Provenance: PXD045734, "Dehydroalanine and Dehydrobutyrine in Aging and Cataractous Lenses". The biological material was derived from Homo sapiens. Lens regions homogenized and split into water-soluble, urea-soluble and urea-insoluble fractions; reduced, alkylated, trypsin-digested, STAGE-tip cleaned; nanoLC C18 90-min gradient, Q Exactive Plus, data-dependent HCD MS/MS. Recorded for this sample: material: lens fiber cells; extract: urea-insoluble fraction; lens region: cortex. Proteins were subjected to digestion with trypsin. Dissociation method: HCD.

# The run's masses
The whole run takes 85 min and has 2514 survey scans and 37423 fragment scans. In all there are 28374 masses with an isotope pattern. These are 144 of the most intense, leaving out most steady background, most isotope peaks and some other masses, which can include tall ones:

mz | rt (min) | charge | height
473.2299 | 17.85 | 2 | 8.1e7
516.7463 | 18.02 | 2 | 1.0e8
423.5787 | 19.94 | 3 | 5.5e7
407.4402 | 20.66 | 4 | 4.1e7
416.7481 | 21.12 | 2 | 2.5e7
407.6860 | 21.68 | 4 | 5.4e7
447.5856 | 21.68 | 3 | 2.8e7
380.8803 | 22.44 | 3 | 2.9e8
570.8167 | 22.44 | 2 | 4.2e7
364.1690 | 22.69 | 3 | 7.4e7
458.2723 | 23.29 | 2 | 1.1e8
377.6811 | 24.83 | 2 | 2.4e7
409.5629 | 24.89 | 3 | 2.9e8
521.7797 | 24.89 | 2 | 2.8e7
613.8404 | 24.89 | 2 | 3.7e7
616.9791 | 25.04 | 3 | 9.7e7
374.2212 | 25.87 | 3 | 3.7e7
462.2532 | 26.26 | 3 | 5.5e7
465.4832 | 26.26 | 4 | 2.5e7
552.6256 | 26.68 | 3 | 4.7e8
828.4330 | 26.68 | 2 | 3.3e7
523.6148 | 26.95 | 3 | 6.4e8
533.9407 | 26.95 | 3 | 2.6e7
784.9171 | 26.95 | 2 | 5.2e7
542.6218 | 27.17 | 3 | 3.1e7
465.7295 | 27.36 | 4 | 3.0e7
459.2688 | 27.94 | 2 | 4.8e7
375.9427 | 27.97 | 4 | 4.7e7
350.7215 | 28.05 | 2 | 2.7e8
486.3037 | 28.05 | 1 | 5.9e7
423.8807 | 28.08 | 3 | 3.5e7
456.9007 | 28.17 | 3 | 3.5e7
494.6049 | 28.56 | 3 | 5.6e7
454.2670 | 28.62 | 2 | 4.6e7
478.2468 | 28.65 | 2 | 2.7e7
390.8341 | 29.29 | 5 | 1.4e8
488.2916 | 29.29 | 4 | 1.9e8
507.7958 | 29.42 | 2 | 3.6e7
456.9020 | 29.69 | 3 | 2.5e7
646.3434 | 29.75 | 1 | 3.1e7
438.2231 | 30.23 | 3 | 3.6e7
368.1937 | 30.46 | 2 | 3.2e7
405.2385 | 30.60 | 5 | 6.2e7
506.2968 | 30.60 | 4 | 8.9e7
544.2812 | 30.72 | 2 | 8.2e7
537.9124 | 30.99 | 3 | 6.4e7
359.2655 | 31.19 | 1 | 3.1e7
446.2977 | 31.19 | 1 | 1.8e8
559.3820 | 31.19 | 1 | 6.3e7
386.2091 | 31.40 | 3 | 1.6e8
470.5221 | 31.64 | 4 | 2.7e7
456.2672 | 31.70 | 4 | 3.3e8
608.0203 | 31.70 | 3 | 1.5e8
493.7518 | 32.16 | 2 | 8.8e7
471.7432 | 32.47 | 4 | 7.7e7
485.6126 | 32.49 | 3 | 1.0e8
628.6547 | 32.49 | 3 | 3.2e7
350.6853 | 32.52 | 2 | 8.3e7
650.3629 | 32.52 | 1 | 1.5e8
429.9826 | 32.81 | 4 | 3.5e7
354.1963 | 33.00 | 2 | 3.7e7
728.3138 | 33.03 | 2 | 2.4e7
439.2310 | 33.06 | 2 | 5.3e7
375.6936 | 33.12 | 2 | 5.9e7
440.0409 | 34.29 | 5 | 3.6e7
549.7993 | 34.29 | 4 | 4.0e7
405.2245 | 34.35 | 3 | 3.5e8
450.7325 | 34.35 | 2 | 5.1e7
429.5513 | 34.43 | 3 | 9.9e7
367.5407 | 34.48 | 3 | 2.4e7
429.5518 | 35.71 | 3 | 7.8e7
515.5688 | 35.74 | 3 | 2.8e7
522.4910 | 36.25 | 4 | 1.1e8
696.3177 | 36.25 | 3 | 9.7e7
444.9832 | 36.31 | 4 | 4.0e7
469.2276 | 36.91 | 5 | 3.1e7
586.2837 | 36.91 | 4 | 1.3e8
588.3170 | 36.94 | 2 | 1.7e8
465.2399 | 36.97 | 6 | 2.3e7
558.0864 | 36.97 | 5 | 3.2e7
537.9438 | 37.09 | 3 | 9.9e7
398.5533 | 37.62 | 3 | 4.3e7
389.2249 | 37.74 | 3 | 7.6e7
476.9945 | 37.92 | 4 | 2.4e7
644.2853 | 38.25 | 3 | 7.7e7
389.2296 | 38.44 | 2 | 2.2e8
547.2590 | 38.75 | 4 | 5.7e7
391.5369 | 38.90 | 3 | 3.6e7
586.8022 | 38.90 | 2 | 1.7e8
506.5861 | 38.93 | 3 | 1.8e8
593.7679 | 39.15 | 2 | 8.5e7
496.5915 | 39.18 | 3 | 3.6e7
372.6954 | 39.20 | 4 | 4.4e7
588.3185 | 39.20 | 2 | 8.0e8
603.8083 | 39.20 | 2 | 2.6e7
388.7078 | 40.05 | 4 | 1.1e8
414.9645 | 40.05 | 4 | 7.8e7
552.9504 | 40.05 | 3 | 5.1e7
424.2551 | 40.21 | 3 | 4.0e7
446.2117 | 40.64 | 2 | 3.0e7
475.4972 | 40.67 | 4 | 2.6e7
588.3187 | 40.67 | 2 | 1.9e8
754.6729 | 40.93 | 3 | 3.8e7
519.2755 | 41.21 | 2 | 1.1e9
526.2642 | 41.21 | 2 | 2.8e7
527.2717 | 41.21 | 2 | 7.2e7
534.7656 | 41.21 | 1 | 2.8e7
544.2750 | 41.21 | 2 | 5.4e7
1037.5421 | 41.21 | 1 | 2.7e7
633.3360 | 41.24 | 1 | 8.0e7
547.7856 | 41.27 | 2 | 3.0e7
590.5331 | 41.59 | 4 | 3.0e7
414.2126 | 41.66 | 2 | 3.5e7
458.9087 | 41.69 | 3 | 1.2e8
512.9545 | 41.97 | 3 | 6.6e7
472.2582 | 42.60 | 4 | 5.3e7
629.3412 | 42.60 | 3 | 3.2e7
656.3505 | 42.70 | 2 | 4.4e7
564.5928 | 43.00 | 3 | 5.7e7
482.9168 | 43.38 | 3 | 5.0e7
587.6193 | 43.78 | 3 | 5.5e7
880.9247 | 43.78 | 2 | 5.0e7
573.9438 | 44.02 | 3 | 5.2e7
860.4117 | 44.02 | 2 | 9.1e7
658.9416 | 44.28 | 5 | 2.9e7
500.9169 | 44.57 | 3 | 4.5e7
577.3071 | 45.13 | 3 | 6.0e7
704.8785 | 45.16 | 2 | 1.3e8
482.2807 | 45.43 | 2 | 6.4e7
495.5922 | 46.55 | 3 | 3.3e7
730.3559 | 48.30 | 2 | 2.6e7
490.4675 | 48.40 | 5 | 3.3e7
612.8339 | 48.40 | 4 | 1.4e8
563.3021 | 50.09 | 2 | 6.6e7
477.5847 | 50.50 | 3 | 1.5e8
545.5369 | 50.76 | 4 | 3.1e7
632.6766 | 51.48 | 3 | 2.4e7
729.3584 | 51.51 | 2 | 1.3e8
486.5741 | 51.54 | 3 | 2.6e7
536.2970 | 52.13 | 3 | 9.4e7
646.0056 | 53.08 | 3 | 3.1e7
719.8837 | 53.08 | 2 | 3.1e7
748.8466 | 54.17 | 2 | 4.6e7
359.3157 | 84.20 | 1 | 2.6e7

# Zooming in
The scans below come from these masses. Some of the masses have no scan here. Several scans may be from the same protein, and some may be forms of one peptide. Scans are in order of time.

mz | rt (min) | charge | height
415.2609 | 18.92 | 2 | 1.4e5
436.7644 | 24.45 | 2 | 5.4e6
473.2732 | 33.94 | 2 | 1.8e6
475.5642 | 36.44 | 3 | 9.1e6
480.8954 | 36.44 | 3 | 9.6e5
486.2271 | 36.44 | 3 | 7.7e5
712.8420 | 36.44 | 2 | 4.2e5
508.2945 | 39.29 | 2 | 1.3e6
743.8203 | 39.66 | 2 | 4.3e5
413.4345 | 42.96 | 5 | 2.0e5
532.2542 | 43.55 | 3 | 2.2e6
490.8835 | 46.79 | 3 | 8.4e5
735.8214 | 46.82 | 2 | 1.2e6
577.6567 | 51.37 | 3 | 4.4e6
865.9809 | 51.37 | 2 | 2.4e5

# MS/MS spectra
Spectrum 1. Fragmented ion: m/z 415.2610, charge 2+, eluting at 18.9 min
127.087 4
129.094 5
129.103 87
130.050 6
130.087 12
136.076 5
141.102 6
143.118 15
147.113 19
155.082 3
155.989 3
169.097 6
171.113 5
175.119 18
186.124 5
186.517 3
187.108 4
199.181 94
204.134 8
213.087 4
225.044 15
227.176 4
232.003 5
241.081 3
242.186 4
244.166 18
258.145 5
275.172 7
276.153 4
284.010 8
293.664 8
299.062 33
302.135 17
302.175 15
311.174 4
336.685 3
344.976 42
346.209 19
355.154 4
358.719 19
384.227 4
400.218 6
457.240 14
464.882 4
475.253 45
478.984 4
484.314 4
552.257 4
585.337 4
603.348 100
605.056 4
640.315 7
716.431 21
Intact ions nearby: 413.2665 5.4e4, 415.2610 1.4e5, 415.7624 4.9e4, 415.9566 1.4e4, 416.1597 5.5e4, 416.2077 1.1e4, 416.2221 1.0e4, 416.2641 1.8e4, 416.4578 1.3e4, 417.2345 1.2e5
Proposed peptide: LIKEAAGK - very high
From: Aldehyde dehydrogenase 1A1 (ALDH1A1, P00352)
Peak labels: 603.348 -> y6 | 199.181 -> a2 | 129.103 -> y1-H2O | 475.253 -> y5 | 716.431 -> y7 | 346.209 -> y4 | 147.113 -> y1 | 358.719 -> y7^2+ | 302.175 -> y6^2+ | 457.240 -> y5-H2O | 130.087 -> y1-NH3 | 204.134 -> y2 | 293.664 -> y6-NH3^2+ | 275.172 -> y3 | 400.218 -> KEAA internal | 186.124 -> y2-H2O | 258.145 -> y3-NH3 | 227.176 -> b2 | 187.108 -> y2-NH3 | 484.314 -> b4 | 585.337 -> y6-H2O | 242.186 -> IK internal

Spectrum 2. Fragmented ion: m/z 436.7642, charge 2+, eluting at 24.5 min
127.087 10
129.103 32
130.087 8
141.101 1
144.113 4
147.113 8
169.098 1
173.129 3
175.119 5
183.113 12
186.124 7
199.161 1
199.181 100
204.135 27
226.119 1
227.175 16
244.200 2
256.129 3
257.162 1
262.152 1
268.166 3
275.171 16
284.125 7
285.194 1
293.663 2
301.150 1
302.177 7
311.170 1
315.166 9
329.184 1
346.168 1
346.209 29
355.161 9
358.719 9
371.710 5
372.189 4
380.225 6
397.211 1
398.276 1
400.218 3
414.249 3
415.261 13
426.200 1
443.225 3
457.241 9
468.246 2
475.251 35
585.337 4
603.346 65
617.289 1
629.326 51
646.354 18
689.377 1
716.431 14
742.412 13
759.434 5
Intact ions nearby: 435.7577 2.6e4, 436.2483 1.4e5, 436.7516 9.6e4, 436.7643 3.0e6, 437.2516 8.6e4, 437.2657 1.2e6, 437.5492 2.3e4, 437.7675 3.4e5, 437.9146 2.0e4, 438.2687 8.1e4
Compared with scan 1, the neutral mass is about 43.01 Da heavier. Recurring here: that scan's y2, y3, y4, y5, y6, y6^2+, y7 and y7^2+.
Proposed peptide: [+43.0058]-LIKEAAGK - low; or LIK[+43.0058]EAAGK - very low
Localization is not certain.
From: Aldehyde dehydrogenase 1A1 (ALDH1A1, P00352)
Peak labels for the first candidate: 603.346 -> y6 | 475.251 -> y5 | 129.103 -> a1 | 346.209 -> y4 | 204.135 -> y2 | 275.171 -> y3 | 716.431 -> y7 | 457.241 -> y5-H2O | 358.719 -> y7^2+ | 147.113 -> y1 | 130.087 -> y1-NH3 | 186.124 -> y2-H2O | 302.177 -> y6^2+ | 585.337 -> y6-H2O | 400.218 -> KEAA internal | 293.663 -> y6-NH3^2+ | 329.184 -> y4-NH3 | 257.162 -> y3-H2O | 398.276 -> b3

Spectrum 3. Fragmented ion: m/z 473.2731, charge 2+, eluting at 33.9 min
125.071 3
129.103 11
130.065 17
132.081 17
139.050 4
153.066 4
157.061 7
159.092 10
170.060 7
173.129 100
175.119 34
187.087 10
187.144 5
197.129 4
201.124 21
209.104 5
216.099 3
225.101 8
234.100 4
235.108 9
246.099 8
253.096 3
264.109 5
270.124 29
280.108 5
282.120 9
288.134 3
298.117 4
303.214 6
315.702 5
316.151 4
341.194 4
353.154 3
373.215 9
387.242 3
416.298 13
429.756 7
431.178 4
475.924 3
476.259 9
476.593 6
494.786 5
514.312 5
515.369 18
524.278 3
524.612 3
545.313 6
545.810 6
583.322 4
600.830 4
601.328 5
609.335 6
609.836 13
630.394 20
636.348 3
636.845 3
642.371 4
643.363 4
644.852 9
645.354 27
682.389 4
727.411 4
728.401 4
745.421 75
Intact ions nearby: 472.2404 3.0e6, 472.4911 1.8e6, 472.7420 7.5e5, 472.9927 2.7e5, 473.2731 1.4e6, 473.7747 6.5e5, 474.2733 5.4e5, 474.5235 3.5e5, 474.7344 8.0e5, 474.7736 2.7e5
Proposed peptide: SLDDVIKR - very high
From: Aldehyde dehydrogenase 1A1 (ALDH1A1, P00352)
Peak labels: 173.129 -> a2 | 745.421 -> y6 | 175.119 -> y1 | 201.124 -> b2 | 630.394 -> y5 | 515.369 -> y4 | 416.298 -> y3 | 373.215 -> y6^2+ | 429.756 -> y7^2+ | 303.214 -> y2 | 315.702 -> y5^2+ | 727.411 -> y6-H2O | 728.401 -> y6-NH3 | 431.178 -> b4 | 316.151 -> b3

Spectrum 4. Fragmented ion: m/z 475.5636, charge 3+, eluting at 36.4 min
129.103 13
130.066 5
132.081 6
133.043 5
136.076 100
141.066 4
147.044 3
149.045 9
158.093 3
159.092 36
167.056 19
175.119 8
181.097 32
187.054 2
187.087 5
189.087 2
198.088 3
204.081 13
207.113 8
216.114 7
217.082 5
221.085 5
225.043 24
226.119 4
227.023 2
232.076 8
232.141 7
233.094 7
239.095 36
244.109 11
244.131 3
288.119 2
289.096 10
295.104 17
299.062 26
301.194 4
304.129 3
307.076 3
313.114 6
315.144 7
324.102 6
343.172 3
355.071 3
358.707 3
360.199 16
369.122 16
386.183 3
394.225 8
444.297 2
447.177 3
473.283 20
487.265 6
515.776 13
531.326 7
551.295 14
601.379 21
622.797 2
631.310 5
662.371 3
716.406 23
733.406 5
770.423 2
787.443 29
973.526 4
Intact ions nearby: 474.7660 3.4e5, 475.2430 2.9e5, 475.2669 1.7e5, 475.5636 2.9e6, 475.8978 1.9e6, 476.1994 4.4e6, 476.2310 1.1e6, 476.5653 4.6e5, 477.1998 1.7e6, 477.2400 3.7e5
Proposed peptide: YC[+57.0215]AGWADKIQGR - very high
From: Aldehyde dehydrogenase 1A1 (ALDH1A1, P00352)
Peak labels: 136.076 -> Y immonium | 159.092 -> W immonium | 787.443 -> y7 | 716.406 -> y6 | 601.379 -> y5 | 473.283 -> y4 | 360.199 -> y3 | 551.295 -> y10^2+ | 515.776 -> y9^2+ | 204.081 -> C[+57.0215]A-CO internal | 244.109 -> GW internal | 289.096 -> C[+57.0215]AG internal | 175.119 -> y1 | 394.225 -> y7^2+ | 232.076 -> C[+57.0215]A internal | 232.141 -> y2 | 315.144 -> AGW internal | 216.114 -> GW-CO internal | 487.265 -> y8^2+ | 324.102 -> b2 | 133.043 -> C(cam) immonium | 631.310 -> y11^2+ | 973.526 -> y8 | 301.194 -> y5^2+ | 358.707 -> y6^2+ | 343.172 -> y3-NH3 | 244.131 -> DK internal | 158.093 -> y1-NH3 | 386.183 -> AGWA internal | 622.797 -> y11-NH3^2+ | 770.423 -> y7-NH3

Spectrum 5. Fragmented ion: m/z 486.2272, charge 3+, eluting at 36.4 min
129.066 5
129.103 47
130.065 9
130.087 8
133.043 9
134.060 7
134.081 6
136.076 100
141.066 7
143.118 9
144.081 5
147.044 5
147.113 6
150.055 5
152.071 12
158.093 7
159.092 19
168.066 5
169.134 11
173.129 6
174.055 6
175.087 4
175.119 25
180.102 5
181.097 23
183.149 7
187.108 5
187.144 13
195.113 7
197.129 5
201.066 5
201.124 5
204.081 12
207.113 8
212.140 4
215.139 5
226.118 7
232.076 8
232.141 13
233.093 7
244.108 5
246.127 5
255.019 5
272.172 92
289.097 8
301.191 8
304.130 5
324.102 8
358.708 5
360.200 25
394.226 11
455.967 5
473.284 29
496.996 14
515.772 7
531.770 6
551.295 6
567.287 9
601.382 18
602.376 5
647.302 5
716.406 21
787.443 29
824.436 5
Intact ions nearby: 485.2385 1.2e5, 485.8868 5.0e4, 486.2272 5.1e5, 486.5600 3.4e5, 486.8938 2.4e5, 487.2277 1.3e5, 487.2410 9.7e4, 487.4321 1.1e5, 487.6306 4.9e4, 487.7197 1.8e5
Compared with scan 4, this peptide measures about 31.99 Da heavier. The peaks in common include that scan's y3, y4, y5, y5^2+, y6, y6^2+, y7 and y7^2+. Shifted by that mass, divided by the ion's charge: scan 4's y9^2+ to 531.770, y10^2+ to 567.287, y11^2+ to 647.302.
Proposed peptide: YC[+57.0215]AGW[+31.9898]ADKIQGR - high
From: Aldehyde dehydrogenase 1A1 (ALDH1A1, P00352)
Peak labels: 136.076 -> Y immonium | 473.284 -> y4 | 787.443 -> y7 | 360.200 -> y3 | 175.119 -> y1 | 716.406 -> y6 | 159.092 -> W immonium | 601.382 -> y5 | 232.141 -> y2 | 204.081 -> C[+57.0215]A-CO internal | 394.226 -> y7^2+ | 133.043 -> C(cam) immonium | 567.287 -> y10^2+ | 232.076 -> C[+57.0215]A internal | 324.102 -> b2 | 289.097 -> C[+57.0215]AG internal | 301.191 -> y5^2+ | 158.093 -> y1-NH3 | 531.770 -> y9^2+ | 129.066 -> AG internal | 647.302 -> y11^2+ | 358.708 -> y6^2+

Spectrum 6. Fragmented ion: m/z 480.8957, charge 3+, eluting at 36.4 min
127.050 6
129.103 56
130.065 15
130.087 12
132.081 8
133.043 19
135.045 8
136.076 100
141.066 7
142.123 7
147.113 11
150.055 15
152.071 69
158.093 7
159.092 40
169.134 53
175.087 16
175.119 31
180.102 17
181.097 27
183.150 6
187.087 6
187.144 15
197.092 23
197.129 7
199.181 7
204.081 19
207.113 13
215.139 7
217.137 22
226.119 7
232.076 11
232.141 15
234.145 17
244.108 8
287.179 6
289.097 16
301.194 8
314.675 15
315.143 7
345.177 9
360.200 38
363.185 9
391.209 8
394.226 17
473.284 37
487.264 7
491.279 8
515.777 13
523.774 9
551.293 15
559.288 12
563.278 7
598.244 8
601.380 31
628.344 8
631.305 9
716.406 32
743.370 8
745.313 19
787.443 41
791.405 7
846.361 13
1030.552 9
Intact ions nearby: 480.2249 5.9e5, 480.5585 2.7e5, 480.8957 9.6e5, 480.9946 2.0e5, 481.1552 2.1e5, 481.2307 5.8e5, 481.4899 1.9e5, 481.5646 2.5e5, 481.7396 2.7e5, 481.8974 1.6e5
Proposed peptide: no reliable match

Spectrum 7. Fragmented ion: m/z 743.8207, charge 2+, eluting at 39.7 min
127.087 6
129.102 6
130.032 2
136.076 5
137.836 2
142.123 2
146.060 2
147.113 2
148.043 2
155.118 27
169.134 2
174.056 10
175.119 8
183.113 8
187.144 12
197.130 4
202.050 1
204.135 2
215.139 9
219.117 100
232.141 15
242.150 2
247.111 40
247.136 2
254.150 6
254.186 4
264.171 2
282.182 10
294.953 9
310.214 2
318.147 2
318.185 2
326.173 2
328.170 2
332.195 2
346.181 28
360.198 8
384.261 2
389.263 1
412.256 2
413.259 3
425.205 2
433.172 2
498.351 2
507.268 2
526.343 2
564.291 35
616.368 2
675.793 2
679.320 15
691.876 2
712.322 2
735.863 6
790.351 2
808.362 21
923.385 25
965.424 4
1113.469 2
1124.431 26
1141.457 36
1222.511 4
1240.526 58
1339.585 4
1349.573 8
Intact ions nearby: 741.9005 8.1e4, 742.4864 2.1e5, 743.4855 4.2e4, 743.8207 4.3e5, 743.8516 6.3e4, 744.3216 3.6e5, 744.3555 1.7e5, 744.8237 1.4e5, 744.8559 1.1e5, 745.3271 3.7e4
Proposed peptide: M[+15.9949]VVW[+31.9898]DEDGFQGR - high
From: Beta-crystallin A4 (CRYBA4, P53673)
Peak labels: 219.117 -> a2 | 1240.526 -> y10 | 247.111 -> b2 | 1141.457 -> y9 | 564.291 -> y5 | 346.181 -> b3 | 1124.431 -> y9-NH3 | 923.385 -> y8 | 808.362 -> y7 | 679.320 -> y6 | 232.141 -> y2 | 282.182 -> b3-CH4SO | 360.198 -> y3 | 175.119 -> y1 | 183.113 -> b2-CH4SO | 1339.585 -> y11 | 1222.511 -> y10-H2O | 790.351 -> y7-H2O | 328.170 -> b3-H2O | 318.185 -> a3 | 318.147 -> VW[+31.9898] internal | 507.268 -> y4 | 433.172 -> VW[+31.9898]D internal

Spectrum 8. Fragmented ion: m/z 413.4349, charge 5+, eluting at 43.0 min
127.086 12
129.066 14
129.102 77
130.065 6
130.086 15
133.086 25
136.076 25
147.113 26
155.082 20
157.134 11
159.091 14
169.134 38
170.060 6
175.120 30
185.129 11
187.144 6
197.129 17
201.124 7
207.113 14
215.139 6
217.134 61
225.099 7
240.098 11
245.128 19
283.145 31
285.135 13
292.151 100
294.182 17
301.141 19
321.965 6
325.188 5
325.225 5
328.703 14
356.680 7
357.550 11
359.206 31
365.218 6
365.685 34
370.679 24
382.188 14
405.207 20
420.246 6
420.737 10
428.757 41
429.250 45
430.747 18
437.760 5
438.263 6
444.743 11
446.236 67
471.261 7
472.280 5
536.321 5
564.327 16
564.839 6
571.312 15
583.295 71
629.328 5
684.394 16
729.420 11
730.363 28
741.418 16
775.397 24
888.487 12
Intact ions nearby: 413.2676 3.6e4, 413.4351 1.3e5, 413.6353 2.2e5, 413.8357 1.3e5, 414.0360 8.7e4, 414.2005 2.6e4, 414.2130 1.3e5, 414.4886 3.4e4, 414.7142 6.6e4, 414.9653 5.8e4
Proposed peptide: IAKEEIFGPVQQIMK[+57.0215]FK - very low; or IAKEEIFGPVQQIM[+57.0215]KFK - very low
Localization is not certain.
From: Aldehyde dehydrogenase 1A1 (ALDH1A1, P00352), if the peptide is right
Peak labels for the first candidate: 129.102 -> y1-H2O | 147.113 -> y1 | 294.182 -> y2 | 684.394 -> b6 | 571.312 -> b5 | 130.086 -> y1-NH3 | 888.487 -> b8 | 157.134 -> a2 | 444.743 -> b8^2+ | 185.129 -> b2

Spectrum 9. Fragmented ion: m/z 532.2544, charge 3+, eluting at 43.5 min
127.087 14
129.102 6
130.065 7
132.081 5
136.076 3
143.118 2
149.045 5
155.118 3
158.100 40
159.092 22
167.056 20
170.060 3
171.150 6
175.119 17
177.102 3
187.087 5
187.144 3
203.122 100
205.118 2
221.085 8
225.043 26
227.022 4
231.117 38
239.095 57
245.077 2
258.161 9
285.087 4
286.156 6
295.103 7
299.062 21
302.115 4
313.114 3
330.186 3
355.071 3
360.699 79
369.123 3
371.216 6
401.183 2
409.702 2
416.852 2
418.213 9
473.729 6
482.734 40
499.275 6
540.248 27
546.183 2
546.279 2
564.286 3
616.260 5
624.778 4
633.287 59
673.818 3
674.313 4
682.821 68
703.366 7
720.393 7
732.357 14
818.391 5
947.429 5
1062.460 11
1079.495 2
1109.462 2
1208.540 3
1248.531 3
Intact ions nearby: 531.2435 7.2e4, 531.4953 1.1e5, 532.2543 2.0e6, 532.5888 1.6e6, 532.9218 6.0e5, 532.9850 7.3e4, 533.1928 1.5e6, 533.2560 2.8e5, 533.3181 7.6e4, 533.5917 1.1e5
Proposed peptide: MVVWDEDGFQGRR - very high
From: Beta-crystallin A4 (CRYBA4, P53673)
Peak labels: 203.122 -> a2 | 360.699 -> y6^2+ | 682.821 -> y11^2+ | 633.287 -> y10^2+ | 482.734 -> y8^2+ | 231.117 -> b2 | 540.248 -> y9^2+ | 159.092 -> W immonium | 175.119 -> y1 | 732.357 -> y12^2+ | 1062.460 -> y9-NH3 | 258.161 -> VW-CO internal | 418.213 -> y7^2+ | 720.393 -> y6 | 703.366 -> y6-NH3 | 286.156 -> VW internal | 499.275 -> y4-NH3 | 371.216 -> y3-NH3 | 473.729 -> y8-H2O^2+ | 818.391 -> y7-NH3 | 947.429 -> y8-NH3 | 624.778 -> y10-NH3^2+ | 302.115 -> WD internal | 674.313 -> y11-NH3^2+ | 330.186 -> b3 | 1248.531 -> y10-NH3 | 673.818 -> y11-H2O^2+ | 409.702 -> y7-NH3^2+ | 245.077 -> DE internal | 401.183 -> VWD internal | 1079.495 -> y9 | 546.183 -> WDED internal

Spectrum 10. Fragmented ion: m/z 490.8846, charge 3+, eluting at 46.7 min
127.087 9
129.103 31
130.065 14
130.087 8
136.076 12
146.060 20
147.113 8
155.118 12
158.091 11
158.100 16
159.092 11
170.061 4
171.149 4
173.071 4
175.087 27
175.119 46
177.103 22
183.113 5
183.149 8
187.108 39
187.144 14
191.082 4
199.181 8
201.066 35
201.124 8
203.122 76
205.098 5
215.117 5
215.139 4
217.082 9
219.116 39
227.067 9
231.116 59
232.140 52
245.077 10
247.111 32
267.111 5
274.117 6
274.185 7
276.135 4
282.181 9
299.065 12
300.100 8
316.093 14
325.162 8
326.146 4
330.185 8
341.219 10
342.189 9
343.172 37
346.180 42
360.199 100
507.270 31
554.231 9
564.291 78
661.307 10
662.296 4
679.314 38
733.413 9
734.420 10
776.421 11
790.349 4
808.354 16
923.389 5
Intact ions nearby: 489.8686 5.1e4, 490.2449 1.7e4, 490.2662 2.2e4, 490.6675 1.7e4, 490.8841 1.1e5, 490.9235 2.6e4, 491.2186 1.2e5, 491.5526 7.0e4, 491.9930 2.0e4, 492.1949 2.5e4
Compared with scan 7, this peptide measures about 15.99 Da lighter. Shared peaks include that scan's y1, y2, y3, y4, y5, y6, y7 and y8.
Proposed peptide: M[+15.9949]VVW[+15.9949]DEDGFQGR - high
From: Beta-crystallin A4 (CRYBA4, P53673)
Peak labels: 360.199 -> y3 | 564.291 -> y5 | 232.140 -> y2 | 175.119 -> y1 | 346.180 -> b3 | 219.116 -> a2 | 679.314 -> y6 | 343.172 -> y3-NH3 | 247.111 -> b2 | 507.270 -> y4 | 177.103 -> GF-CO internal | 808.354 -> y7 | 159.092 -> W immonium | 158.091 -> y1-NH3 | 245.077 -> DE internal | 661.307 -> y6-H2O | 342.189 -> y3-H2O | 554.231 -> y9-H2O^2+ | 282.181 -> b3-CH4SO | 217.082 -> DE-CO internal | 227.067 -> DE-H2O internal | 215.117 -> y2-NH3 | 205.098 -> GF internal | 183.113 -> b2-CH4SO | 923.389 -> y8 | 790.349 -> y7-H2O | 662.296 -> y11^2+ | 276.135 -> FQ internal

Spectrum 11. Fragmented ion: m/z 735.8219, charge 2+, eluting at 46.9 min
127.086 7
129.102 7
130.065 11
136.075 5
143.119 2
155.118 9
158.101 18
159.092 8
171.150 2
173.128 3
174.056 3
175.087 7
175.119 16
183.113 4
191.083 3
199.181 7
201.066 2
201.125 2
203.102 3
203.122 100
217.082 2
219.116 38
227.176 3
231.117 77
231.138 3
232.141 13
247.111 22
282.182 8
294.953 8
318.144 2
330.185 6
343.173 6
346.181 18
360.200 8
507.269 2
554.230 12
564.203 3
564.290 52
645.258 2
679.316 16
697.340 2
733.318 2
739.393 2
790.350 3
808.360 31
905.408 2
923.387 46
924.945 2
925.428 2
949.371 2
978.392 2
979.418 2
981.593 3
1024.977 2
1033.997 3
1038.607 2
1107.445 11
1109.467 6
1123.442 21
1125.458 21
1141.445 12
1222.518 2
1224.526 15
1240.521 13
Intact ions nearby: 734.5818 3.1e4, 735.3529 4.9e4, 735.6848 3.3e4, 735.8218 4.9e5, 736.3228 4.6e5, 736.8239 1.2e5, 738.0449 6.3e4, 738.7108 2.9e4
Against scan 7, the neutral mass is about 16.00 Da lighter. Shared peaks include scan 7's y2, y3, y4, y5, y6, y7, y8 and y10. Shifted by that mass: scan 7's b2 to 231.117, b3 to 330.185.
Proposed peptide: MVVW[+31.9898]DEDGFQGR - high
From: Beta-crystallin A4 (CRYBA4, P53673)
Peak labels: 203.122 -> a2 | 231.117 -> b2 | 564.290 -> y5 | 923.387 -> y8 | 808.360 -> y7 | 1123.442 -> y9-H2O | 175.119 -> y1 | 679.316 -> y6 | 1240.521 -> y10 | 232.141 -> y2 | 360.200 -> y3 | 159.092 -> W immonium | 343.173 -> y3-NH3 | 330.185 -> b3 | 790.350 -> y7-H2O | 318.144 -> VW[+31.9898] internal | 1222.518 -> y10-H2O | 507.269 -> y4

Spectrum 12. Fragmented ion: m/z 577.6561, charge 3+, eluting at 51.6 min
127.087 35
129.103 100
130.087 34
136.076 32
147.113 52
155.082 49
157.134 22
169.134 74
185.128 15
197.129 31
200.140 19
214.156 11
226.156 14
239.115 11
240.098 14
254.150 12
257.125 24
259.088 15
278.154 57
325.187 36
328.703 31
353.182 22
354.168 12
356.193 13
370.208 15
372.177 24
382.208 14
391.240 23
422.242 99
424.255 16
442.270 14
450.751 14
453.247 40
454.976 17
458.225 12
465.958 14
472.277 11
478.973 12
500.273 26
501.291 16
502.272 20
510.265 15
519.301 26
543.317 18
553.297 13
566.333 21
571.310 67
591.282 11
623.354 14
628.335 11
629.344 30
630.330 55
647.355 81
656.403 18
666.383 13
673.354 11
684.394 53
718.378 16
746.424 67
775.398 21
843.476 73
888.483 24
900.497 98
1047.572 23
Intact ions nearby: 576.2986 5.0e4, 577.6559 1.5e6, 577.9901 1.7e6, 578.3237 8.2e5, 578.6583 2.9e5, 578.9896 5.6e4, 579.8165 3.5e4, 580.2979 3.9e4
Proposed peptide: IAKEEIFGPVQQIMK - very high
From: Aldehyde dehydrogenase 1A1 (ALDH1A1, P00352)
Peak labels: 129.103 -> y1-H2O | 422.242 -> y7^2+ | 900.497 -> y8 | 647.355 -> y5 | 169.134 -> PV-CO internal | 843.476 -> y7 | 571.310 -> b5 | 746.424 -> y6 | 278.154 -> y2 | 630.330 -> y5-NH3 | 684.394 -> b6 | 147.113 -> y1 | 155.082 -> GP internal | 453.247 -> PVQQ internal | 325.187 -> PVQ internal | 127.087 -> GP-CO internal | 130.087 -> y1-NH3 | 197.129 -> PV internal | 500.273 -> KEEI internal | 519.301 -> y4 | 372.177 -> EEI internal | 257.125 -> QQ internal | 888.483 -> b8 | 1047.572 -> y9 | 391.240 -> y3 | 157.134 -> a2 | 566.333 -> PVQQI internal | 502.272 -> y4-NH3 | 200.140 -> AK internal | 543.317 -> a5 | 656.403 -> a6 | 424.255 -> b4-H2O | 185.128 -> b2 | 370.208 -> QQI internal | 442.270 -> b4 | 450.751 -> y8^2+ | 382.208 -> GPVQ internal | 356.193 -> VQQ internal | 553.297 -> b5-H2O | 666.383 -> b6-H2O | 458.225 -> AKEE internal | 354.168 -> EEI-H2O internal | 254.150 -> GPV internal

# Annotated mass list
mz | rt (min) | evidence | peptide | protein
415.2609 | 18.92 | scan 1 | LIKEAAGK | ALDH1A1
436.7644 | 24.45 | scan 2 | [+43.0058]-LIKEAAGK (site uncertain) | ALDH1A1
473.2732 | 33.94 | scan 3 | SLDDVIKR | ALDH1A1
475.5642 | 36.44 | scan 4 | YC[+57.0215]AGWADKIQGR | ALDH1A1
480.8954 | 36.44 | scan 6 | unknown | -
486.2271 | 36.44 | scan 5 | YC[+57.0215]AGW[+31.9898]ADKIQGR | ALDH1A1
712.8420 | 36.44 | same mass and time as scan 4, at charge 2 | YC[+57.0215]AGWADKIQGR | ALDH1A1
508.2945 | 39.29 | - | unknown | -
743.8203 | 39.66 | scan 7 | M[+15.9949]VVW[+31.9898]DEDGFQGR | CRYBA4
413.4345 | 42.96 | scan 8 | IAKEEIFGPVQQIMK[+57.0215]FK (only a guess) | ALDH1A1, if the peptide is right
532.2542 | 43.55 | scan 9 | MVVWDEDGFQGRR | CRYBA4
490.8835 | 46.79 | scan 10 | M[+15.9949]VVW[+15.9949]DEDGFQGR | CRYBA4
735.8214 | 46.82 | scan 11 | MVVW[+31.9898]DEDGFQGR | CRYBA4
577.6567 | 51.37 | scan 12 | IAKEEIFGPVQQIMK | ALDH1A1
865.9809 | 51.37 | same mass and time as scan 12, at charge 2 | IAKEEIFGPVQQIMK | ALDH1A1

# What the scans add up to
- Scans 1, 2, 3, 4, 5 and 12: 4 peptides of Aldehyde dehydrogenase 1A1 (ALDH1A1, P00352). These scans cover residues 132-143, 253-260, 396-410 and 413-420 of its 501 residues. Scan 8 may belong here too.
- Scans 7, 9, 10 and 11: 2 peptides of Beta-crystallin A4 (CRYBA4, P53673). These scans cover residues 14-26 of its 196 residues.